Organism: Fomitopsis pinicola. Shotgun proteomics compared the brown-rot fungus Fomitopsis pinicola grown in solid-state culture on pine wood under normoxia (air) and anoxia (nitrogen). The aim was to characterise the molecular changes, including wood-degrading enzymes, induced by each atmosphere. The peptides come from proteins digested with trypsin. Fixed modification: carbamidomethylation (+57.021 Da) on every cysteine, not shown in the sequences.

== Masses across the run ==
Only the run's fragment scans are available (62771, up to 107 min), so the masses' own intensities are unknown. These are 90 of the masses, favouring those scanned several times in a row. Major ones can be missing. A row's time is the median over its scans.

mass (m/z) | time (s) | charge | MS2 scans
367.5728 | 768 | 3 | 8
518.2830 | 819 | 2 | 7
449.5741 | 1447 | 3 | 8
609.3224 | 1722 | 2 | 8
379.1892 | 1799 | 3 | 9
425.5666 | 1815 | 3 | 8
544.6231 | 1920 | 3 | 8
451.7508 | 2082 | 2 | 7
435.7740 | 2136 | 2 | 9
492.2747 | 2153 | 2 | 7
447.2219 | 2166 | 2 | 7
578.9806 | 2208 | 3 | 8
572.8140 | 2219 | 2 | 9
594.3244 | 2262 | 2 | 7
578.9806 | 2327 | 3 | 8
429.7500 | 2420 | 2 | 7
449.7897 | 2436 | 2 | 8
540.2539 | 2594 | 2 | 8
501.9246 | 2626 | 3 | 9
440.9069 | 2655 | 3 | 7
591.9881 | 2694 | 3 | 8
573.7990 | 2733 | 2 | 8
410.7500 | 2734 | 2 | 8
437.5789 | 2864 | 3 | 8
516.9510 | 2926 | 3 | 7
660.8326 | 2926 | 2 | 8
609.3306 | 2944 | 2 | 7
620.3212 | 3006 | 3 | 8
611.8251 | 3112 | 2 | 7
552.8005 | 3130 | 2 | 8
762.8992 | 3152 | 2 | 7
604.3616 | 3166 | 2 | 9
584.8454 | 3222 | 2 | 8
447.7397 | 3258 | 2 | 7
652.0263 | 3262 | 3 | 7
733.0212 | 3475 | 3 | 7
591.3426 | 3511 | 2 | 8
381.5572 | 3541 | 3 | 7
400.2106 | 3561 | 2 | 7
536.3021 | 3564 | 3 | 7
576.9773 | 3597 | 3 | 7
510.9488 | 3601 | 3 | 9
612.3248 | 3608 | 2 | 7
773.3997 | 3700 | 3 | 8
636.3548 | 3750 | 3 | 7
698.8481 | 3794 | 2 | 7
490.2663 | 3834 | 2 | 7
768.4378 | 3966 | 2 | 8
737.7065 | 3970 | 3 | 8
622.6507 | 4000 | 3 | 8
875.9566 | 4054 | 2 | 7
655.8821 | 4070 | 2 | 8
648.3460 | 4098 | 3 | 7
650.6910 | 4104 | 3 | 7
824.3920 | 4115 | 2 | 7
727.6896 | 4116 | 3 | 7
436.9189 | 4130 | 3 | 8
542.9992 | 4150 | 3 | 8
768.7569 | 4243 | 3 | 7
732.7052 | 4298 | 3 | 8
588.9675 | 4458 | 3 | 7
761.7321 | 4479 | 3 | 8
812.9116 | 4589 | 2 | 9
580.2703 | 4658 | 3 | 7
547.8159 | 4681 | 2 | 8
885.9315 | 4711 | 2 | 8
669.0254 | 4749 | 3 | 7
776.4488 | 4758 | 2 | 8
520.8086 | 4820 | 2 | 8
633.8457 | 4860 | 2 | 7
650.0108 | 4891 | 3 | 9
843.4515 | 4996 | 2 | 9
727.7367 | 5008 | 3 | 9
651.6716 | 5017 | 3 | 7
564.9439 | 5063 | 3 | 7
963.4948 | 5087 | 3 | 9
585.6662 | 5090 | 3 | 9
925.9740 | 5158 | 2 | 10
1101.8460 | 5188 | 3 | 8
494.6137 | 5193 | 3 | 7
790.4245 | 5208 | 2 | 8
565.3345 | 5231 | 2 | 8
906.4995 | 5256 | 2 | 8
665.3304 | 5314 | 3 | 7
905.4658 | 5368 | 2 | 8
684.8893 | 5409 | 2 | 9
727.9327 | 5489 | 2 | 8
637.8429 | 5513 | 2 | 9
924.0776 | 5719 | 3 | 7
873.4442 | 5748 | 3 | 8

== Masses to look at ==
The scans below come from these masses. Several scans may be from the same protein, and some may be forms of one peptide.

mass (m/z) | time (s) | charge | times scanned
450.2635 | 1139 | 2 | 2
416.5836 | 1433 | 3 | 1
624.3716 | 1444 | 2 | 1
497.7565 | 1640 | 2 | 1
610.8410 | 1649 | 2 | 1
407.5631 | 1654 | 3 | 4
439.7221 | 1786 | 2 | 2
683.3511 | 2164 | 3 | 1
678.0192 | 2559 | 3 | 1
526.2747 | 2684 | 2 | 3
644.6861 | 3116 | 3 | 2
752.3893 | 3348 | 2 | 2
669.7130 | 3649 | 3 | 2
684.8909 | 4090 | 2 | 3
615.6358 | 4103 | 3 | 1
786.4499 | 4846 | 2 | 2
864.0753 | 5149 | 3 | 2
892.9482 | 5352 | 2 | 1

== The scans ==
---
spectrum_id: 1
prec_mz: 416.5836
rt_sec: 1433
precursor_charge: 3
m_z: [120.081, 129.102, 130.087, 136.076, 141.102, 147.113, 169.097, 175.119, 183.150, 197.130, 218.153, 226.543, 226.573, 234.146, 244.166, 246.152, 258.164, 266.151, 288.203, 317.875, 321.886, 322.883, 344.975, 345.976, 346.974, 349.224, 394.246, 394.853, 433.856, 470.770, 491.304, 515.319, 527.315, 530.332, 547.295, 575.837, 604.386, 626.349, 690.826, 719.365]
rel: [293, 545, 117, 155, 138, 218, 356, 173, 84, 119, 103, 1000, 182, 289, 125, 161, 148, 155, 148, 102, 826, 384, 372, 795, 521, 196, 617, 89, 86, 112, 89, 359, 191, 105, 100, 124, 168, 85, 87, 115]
Candidates, best first:
- KPPAPIEPAISK 99%
Protein: Inorganic pyrophosphatase (FOMPIDRAFT_90256, S8FTS9, Fomitopsis schrenkii)
Ion assignments: 394.246 = b4, 129.102 = y1-18, 515.319 = y5, 234.146 = y2, 147.113 = y1, 604.386 = b6, 246.152 = b5^2, 266.151 = int(PPA), 258.164 = y5^2, 130.087 = y1-17, 491.304 = b5, 626.349 = y6-18

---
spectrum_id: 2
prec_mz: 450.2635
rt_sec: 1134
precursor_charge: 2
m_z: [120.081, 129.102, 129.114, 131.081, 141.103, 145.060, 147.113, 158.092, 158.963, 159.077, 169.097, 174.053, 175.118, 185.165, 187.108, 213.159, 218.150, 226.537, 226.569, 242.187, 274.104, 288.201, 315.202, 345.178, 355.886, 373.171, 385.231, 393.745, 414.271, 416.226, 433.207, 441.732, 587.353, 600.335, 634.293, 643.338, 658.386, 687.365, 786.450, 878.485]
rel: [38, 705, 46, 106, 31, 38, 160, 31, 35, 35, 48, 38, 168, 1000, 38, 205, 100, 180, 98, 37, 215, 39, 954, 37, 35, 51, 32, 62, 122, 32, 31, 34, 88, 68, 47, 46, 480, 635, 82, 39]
Candidates, best first:
- LVSGEVPAK 99%
Protein: Inorganic pyrophosphatase (FOMPIDRAFT_90256, S8FTS9, Fomitopsis schrenkii)
Ion assignments: 185.165 = a2, 315.202 = y3, 129.102 = y1-18, 687.365 = y7, 274.104 = int(SGE), 213.159 = b2, 147.113 = y1, 414.271 = y4, 218.150 = y2, 600.335 = y6, 373.171 = int(VSGE), 169.097 = int(PA), 187.108 = int(VS), 145.060 = int(SG), 141.103 = int(PA-28)

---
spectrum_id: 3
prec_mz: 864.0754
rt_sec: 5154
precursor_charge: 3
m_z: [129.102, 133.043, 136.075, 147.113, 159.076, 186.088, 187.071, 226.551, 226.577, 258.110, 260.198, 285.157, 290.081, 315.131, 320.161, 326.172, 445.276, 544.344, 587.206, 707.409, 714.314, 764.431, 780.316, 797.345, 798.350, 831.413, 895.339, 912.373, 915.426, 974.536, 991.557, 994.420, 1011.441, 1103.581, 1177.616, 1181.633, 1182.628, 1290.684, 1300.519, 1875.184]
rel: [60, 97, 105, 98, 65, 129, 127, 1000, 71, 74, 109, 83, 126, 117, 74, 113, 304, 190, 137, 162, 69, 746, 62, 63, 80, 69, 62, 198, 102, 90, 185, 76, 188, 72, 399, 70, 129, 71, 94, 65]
Candidates, best first:
- ANGDNDPLDVCEIGEQVGYVGQIK 99%
Protein: Inorganic pyrophosphatase (FOMPIDRAFT_90256, S8FTS9, Fomitopsis schrenkii)
Ion assignments: 764.431 = y7, 1177.616 = y11, 445.276 = y4, 912.373 = b9, 544.344 = y5, 1011.441 = b10, 991.557 = y9, 707.409 = y6, 587.206 = b6, 186.088 = b2, 187.071 = int(GE), 290.081 = int(CE), 315.131 = int(GEQ), 326.172 = int(DPL), 260.198 = y2, 136.075 = imm. Y, 147.113 = y1, 133.043 = imm. C(cam), 1300.519 = b12, 974.536 = y9-17, 285.157 = int(QVG), 994.420 = b10-17, 258.110 = int(EQ), 320.161 = int(VGY), 1103.581 = y10-17, 831.413 = y15-17^2, 714.314 = int(PLDVCE), 159.076 = int(GE-28), 797.345 = b8, 780.316 = b8-17, 895.339 = b9-17, 129.102 = y1-18

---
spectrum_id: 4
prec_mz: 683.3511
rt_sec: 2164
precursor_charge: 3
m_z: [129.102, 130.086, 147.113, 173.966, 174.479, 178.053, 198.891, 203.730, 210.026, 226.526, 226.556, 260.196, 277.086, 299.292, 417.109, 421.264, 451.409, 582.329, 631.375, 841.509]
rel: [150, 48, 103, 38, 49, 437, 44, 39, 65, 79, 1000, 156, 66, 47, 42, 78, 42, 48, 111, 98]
Candidates, best first:
- M[+15.9949]EVSKEEPFNPIKQDIK 90%
Protein: Inorganic pyrophosphatase (FOMPIDRAFT_90256, S8FTS9, Fomitopsis schrenkii)
Ion assignments: 260.196 = y2, 129.102 = y1-18, 631.375 = y5, 147.113 = y1, 841.509 = y7, 421.264 = y7^2, 277.086 = b2, 130.086 = y1-17, 582.329 = int(PIKQD)

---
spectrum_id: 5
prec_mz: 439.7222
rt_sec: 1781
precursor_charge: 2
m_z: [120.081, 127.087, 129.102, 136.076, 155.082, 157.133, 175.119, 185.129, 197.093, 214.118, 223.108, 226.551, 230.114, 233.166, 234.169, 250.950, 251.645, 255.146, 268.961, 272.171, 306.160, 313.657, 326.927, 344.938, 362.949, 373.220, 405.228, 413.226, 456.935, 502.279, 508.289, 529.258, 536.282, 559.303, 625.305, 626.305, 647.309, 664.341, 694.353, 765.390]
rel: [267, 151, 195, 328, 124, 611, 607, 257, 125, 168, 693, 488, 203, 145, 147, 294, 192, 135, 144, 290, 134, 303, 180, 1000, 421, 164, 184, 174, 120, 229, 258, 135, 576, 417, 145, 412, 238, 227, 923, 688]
Candidates, best first:
- [+42.0106]-ATQYTPR 99%
Protein: Inorganic pyrophosphatase (FOMPIDRAFT_90256, S8FTS9, Fomitopsis schrenkii)
Ion assignments: 765.390 = y6, 175.119 = y1, 536.282 = y4, 136.076 = imm. Y, 272.171 = y2, 647.309 = y5-17, 664.341 = y5, 373.220 = y3, 255.146 = y2-17, 197.093 = b2-18

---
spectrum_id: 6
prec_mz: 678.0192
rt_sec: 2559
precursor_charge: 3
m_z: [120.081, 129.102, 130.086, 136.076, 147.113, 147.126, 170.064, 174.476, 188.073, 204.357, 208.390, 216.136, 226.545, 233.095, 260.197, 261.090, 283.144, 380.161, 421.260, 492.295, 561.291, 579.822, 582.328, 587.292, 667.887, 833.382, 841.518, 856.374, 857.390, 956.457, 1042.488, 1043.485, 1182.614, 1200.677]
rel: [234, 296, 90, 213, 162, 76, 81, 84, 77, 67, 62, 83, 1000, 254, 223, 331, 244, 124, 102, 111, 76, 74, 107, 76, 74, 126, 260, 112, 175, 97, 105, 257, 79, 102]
Compared with scan 4, the neutral mass is about 16.00 Da lighter. Shared peaks include scan 4's y1, y2, y7 and y7^2. Moved by the same mass: scan 4's b2 to 261.090.
Candidates, best first:
- MEVSKEEPFNPIKQDIK 90%
Protein: Inorganic pyrophosphatase (FOMPIDRAFT_90256, S8FTS9, Fomitopsis schrenkii)
Ion assignments: 261.090 = b2, 129.102 = y1-18, 841.518 = y7, 233.095 = a2, 120.081 = imm. F, 260.197 = y2, 147.113 = y1, 833.382 = b7, 582.328 = int(PIKQD), 421.260 = y7^2, 130.086 = y1-17

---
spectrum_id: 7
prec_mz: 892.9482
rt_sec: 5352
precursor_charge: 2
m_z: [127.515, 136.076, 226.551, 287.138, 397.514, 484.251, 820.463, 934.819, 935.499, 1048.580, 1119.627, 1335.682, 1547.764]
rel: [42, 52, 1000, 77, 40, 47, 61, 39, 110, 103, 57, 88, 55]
Candidates, best first:
- TGQYDTAIDVLFQSAR 90%
Protein: Cytoplasmic protein (FOMPIDRAFT_1044932, S8EN56, Fomitopsis schrenkii)
Ion assignments: 935.499 = y8, 1048.580 = y9, 1335.682 = y12, 287.138 = b3, 820.463 = y7, 1119.627 = y10, 136.076 = imm. Y

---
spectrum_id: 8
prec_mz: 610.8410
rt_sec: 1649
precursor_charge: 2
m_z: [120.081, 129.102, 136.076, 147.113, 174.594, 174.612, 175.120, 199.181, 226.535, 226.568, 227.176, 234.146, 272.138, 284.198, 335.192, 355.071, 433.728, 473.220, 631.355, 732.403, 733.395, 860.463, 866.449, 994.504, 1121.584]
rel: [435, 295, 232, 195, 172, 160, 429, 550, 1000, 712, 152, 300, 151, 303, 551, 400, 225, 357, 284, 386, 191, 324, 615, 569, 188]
Candidates, best first:
- LIGAPNTLEHR 90%
Protein: Inorganic pyrophosphatase (FOMPIDRAFT_90256, S8FTS9, Fomitopsis schrenkii)
Ion assignments: 866.449 = y7, 994.504 = y9, 199.181 = a2, 175.120 = y1, 284.198 = b3, 433.728 = y7^2, 227.176 = b2

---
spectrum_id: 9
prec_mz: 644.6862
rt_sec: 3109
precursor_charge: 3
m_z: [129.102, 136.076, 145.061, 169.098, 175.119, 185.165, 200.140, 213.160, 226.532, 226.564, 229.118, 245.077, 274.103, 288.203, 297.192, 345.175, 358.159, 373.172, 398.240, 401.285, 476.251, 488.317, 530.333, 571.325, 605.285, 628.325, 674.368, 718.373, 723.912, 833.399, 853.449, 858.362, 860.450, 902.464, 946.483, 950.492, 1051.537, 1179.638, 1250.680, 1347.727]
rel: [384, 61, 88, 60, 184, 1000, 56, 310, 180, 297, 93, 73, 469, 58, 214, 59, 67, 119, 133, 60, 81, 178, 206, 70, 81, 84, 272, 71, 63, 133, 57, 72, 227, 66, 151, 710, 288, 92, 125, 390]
Against scan 2, the neutral mass is about 1032.52 Da heavier. Shared peaks include that scan's b2. Shifted by that mass: scan 2's y1 to 1179.638 (y10 here), y2 to 1250.680 (y11 here), y3 to 1347.727 (y12 here).
Candidates, best first:
- LVSGEVPAKTPSYDLSIR 99%
Protein: Inorganic pyrophosphatase (FOMPIDRAFT_90256, S8FTS9, Fomitopsis schrenkii)
Ion assignments: 185.165 = a2, 950.492 = y8, 274.103 = int(SGE), 1347.727 = y12, 213.160 = b2, 1051.537 = y9, 674.368 = y12^2, 860.450 = y16^2, 297.192 = int(PAK), 175.119 = y1, 488.317 = y4, 398.240 = int(PAKT), 1250.680 = y11, 373.172 = int(VSGE), 229.118 = int(EV), 1179.638 = y10, 145.061 = int(SG), 136.076 = imm. Y, 169.098 = int(PA), 288.203 = y2, 853.449 = y7, 200.140 = int(AK)

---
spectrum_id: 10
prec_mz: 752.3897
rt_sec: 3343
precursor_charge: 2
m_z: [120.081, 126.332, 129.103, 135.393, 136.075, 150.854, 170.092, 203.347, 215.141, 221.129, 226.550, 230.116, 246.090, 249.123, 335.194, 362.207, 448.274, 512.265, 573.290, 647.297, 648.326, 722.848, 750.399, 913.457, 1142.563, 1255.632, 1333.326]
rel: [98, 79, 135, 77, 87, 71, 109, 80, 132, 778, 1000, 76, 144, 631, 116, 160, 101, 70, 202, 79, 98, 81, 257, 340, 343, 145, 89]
Candidates, best first:
- TFITQYSSQITSK 99%
Protein: Cytoplasmic protein (FOMPIDRAFT_1044932, S8EN56, Fomitopsis schrenkii)
Ion assignments: 221.129 = a2, 249.123 = b2, 1142.563 = y10, 913.457 = y8, 750.399 = y7, 362.207 = b3, 1255.632 = y11, 129.103 = y1-18, 335.194 = y3, 448.274 = y4, 120.081 = imm. F, 136.075 = imm. Y, 512.265 = y9-18^2

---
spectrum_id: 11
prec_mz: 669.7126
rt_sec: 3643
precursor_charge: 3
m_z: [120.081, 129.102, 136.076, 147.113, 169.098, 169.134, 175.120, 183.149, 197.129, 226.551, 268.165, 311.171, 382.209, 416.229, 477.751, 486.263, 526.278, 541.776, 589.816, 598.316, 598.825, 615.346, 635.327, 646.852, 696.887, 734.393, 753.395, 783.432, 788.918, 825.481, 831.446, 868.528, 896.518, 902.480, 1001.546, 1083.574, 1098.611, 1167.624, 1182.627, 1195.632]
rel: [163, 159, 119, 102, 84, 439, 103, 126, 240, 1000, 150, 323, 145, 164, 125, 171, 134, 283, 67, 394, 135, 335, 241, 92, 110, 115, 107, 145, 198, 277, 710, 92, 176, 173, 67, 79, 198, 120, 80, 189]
Candidates, best first:
- RPELVSTLQSAPIPIGNSK 90%
Protein: Cytoplasmic protein (FOMPIDRAFT_1044932, S8EN56, Fomitopsis schrenkii)
Ion assignments: 598.316 = y6-17, 615.346 = y6, 825.481 = y8, 896.518 = b8, 129.102 = y1-18, 783.432 = b7, 696.887 = b13^2, 147.113 = y1, 868.528 = a8, 1182.627 = b11

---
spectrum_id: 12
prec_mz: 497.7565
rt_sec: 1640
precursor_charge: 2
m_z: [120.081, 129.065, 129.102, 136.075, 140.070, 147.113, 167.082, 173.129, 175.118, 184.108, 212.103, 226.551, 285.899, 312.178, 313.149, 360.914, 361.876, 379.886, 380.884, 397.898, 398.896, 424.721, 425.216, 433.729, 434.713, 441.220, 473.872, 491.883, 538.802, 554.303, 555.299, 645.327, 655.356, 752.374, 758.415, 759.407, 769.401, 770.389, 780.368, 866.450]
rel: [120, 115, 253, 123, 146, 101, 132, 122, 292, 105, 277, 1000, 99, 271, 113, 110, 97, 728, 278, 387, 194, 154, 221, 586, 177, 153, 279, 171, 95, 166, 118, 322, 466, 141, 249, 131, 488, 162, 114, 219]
Compared with scan 8, the neutral mass is about 226.17 Da lighter. The peaks in common include scan 8's y1, y7 and y7^2.
Candidates, best first:
- GAPNTLEHR 99%
Protein: Inorganic pyrophosphatase (FOMPIDRAFT_90256, S8FTS9, Fomitopsis schrenkii)
Ion assignments: 433.729 = y7^2, 769.401 = y6, 655.356 = y5, 175.118 = y1, 312.178 = y2, 425.216 = y7-17^2, 866.450 = y7, 554.303 = b6, 424.721 = y7-18^2, 441.220 = y3, 752.374 = y6-17, 129.065 = b2, 313.149 = int(PNT)

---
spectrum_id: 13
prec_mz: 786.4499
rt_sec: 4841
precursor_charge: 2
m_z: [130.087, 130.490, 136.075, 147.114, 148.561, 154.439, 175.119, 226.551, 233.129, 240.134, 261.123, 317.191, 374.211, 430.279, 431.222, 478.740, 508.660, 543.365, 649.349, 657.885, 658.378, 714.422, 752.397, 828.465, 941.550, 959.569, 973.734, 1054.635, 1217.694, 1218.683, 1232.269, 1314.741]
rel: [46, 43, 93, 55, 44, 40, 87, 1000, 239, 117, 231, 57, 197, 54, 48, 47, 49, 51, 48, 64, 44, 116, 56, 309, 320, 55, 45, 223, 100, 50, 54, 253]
Candidates, best first:
- GTVPYLLNGNILAAR 99%
Protein: Cytoplasmic protein (FOMPIDRAFT_1044932, S8EN56, Fomitopsis schrenkii)
Ion assignments: 941.550 = y9, 828.465 = y8, 1314.741 = y12, 233.129 = int(PY-28), 261.123 = int(PY), 1054.635 = y10, 240.134 = b3-18, 714.422 = y7, 1217.694 = y11, 136.075 = imm. Y, 175.119 = y1, 657.885 = y12^2, 317.191 = y3, 430.279 = y4, 543.365 = y5

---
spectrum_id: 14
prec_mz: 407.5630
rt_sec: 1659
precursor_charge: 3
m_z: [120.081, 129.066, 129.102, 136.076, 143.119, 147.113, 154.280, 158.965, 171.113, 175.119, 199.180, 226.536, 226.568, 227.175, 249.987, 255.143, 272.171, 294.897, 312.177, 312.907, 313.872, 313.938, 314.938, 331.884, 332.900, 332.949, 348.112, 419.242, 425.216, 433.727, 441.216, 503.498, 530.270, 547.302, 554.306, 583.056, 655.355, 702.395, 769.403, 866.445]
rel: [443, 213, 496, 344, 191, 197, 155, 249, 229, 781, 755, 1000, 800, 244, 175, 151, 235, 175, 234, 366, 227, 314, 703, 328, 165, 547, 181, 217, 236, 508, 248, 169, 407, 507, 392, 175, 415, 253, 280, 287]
Same neutral mass as scan 8, at another charge and at about the same time. Recurring here: that scan's b2, y1, y7 and y7^2.
Candidates, best first:
- LIGAPNTLEHR 99%
Protein: Inorganic pyrophosphatase (FOMPIDRAFT_90256, S8FTS9, Fomitopsis schrenkii)
Ion assignments: 175.119 = y1, 199.180 = a2, 433.727 = y7^2, 655.355 = y5, 554.306 = y4, 866.445 = y7, 769.403 = y6, 441.216 = y3, 227.175 = b2, 425.216 = y7-17^2, 312.177 = y2

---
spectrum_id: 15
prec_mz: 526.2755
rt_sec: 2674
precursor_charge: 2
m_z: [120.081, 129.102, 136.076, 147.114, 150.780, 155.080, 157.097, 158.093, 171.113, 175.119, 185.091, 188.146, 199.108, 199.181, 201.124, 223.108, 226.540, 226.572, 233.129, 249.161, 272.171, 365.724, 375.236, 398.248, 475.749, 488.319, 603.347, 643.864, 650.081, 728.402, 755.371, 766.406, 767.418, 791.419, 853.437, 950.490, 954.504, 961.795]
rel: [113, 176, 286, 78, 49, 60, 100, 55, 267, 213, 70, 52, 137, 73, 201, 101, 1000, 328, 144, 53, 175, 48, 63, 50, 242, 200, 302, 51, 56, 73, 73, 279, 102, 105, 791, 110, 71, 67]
Relative to scan 9, this peptide measures about 880.50 Da lighter. The peaks in common include scan 9's y1, y4, y7 and y8.
Candidates, best first:
- TPSYDLSIR 99%
Protein: Inorganic pyrophosphatase (FOMPIDRAFT_90256, S8FTS9, Fomitopsis schrenkii)
Ion assignments: 853.437 = y7, 603.347 = y5, 136.076 = imm. Y, 766.406 = y6, 171.113 = a2, 475.749 = y8^2, 175.119 = y1, 201.124 = int(LS), 488.319 = y4, 199.108 = b2, 950.490 = y8, 157.097 = int(PS-28), 185.091 = int(PS), 375.236 = y3, 158.093 = y1-17

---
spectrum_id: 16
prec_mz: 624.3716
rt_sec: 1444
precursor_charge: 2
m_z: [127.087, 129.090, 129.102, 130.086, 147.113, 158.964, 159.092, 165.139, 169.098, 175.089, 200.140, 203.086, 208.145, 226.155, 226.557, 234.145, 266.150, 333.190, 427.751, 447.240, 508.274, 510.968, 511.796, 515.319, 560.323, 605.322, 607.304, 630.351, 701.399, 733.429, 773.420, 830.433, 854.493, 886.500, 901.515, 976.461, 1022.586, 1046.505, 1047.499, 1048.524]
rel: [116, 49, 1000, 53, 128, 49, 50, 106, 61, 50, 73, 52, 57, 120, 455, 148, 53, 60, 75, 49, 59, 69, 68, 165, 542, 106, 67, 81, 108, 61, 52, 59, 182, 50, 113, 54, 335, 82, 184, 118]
The same neutral mass as scan 1, at another charge and at about the same time. Shared peaks include that scan's y1, y2 and y5.
Candidates, best first:
- KPPAPIEPAISK 99%
Protein: Inorganic pyrophosphatase (FOMPIDRAFT_90256, S8FTS9, Fomitopsis schrenkii)
Ion assignments: 129.102 = y1-18, 560.323 = y11^2, 1022.586 = y10, 854.493 = y8, 515.319 = y5, 234.145 = y2, 147.113 = y1, 226.155 = b2, 901.515 = b9, 427.751 = y8^2, 511.796 = y10^2, 733.429 = b7, 508.274 = int(PAPIE), 208.145 = b2-18, 266.150 = int(PPA), 130.086 = y1-17

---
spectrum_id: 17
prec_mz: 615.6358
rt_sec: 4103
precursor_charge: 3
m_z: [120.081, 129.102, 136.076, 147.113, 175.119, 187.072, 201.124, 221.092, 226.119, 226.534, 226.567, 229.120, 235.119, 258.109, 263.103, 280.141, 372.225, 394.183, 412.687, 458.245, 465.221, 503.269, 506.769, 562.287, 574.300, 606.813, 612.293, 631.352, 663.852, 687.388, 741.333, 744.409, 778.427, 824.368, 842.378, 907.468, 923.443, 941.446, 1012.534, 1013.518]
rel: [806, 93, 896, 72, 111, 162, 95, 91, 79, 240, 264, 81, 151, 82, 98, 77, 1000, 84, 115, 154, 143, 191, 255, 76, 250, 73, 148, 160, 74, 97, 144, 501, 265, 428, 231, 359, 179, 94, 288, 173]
Candidates, best first:
- EGAFDLAEPHFLASGQR 99%
Protein: Cytoplasmic protein (FOMPIDRAFT_1044932, S8EN56, Fomitopsis schrenkii)
Ion assignments: 120.081 = imm. F, 1012.534 = y9, 778.427 = y7, 506.769 = y9^2, 187.072 = b2, 631.352 = y6, 458.245 = y8^2, 175.119 = y1, 258.109 = b3, 562.287 = y10-18^2, 606.813 = y11^2

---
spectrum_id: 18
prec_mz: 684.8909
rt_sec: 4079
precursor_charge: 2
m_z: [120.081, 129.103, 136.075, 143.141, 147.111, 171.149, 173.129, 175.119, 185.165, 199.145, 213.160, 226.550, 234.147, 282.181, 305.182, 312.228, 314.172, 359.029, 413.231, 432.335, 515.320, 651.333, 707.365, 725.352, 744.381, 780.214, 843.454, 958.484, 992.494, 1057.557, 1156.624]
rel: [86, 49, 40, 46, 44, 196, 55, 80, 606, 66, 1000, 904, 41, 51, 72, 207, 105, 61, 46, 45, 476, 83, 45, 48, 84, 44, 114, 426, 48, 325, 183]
Candidates, best first:
- VLVVDVNDPLASK 99%
Protein: Inorganic pyrophosphatase (FOMPIDRAFT_90256, S8FTS9, Fomitopsis schrenkii)
Ion assignments: 213.160 = b2, 185.165 = a2, 515.320 = y5, 958.484 = y9, 1057.557 = y10, 312.228 = b3, 171.149 = int(VV-28), 1156.624 = y11, 843.454 = y8, 314.172 = int(VVD), 744.381 = y7, 305.182 = y3, 199.145 = int(VV), 282.181 = int(PLA), 129.103 = y1-18, 413.231 = y8-18^2, 147.111 = y1, 234.147 = y2

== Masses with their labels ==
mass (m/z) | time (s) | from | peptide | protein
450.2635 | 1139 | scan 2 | LVSGEVPAK | Inorganic pyrophosphatase (S8FTS9)
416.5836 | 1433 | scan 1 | KPPAPIEPAISK | Inorganic pyrophosphatase (S8FTS9)
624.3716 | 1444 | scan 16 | KPPAPIEPAISK | Inorganic pyrophosphatase (S8FTS9)
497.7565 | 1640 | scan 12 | GAPNTLEHR | Inorganic pyrophosphatase (S8FTS9)
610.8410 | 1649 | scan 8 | LIGAPNTLEHR | Inorganic pyrophosphatase (S8FTS9)
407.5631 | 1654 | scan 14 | LIGAPNTLEHR | Inorganic pyrophosphatase (S8FTS9)
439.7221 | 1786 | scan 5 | [+42.0106]-ATQYTPR | Inorganic pyrophosphatase (S8FTS9)
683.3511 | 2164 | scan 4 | M[+15.9949]EVSKEEPFNPIKQDIK | Inorganic pyrophosphatase (S8FTS9)
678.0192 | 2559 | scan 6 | MEVSKEEPFNPIKQDIK | Inorganic pyrophosphatase (S8FTS9)
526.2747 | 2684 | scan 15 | TPSYDLSIR | Inorganic pyrophosphatase (S8FTS9)
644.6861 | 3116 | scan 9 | LVSGEVPAKTPSYDLSIR | Inorganic pyrophosphatase (S8FTS9)
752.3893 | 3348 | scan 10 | TFITQYSSQITSK | Cytoplasmic protein (S8EN56)
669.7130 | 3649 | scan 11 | RPELVSTLQSAPIPIGNSK | Cytoplasmic protein (S8EN56)
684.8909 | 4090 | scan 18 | VLVVDVNDPLASK | Inorganic pyrophosphatase (S8FTS9)
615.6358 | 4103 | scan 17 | EGAFDLAEPHFLASGQR | Cytoplasmic protein (S8EN56)
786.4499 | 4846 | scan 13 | GTVPYLLNGNILAAR | Cytoplasmic protein (S8EN56)
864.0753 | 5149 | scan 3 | ANGDNDPLDVCEIGEQVGYVGQIK | Inorganic pyrophosphatase (S8FTS9)
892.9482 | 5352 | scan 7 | TGQYDTAIDVLFQSAR | Cytoplasmic protein (S8EN56)

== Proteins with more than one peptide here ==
- Scans 1, 2, 3, 4, 5, 6, 8, 9, 12, 14, 15, 16 and 18: 10 peptides of Inorganic pyrophosphatase (FOMPIDRAFT_90256, S8FTS9, Fomitopsis schrenkii). These scans cover residues 2-19, 60-76, 115-138, 158-170, 232-249 and 276-287 of its 296 residues.
- Scans 7, 10, 11, 13 and 17: 5 peptides of Cytoplasmic protein (FOMPIDRAFT_1044932, S8EN56, Fomitopsis schrenkii). These scans cover residues 42-57, 143-159 and 186-232 of its 350 residues.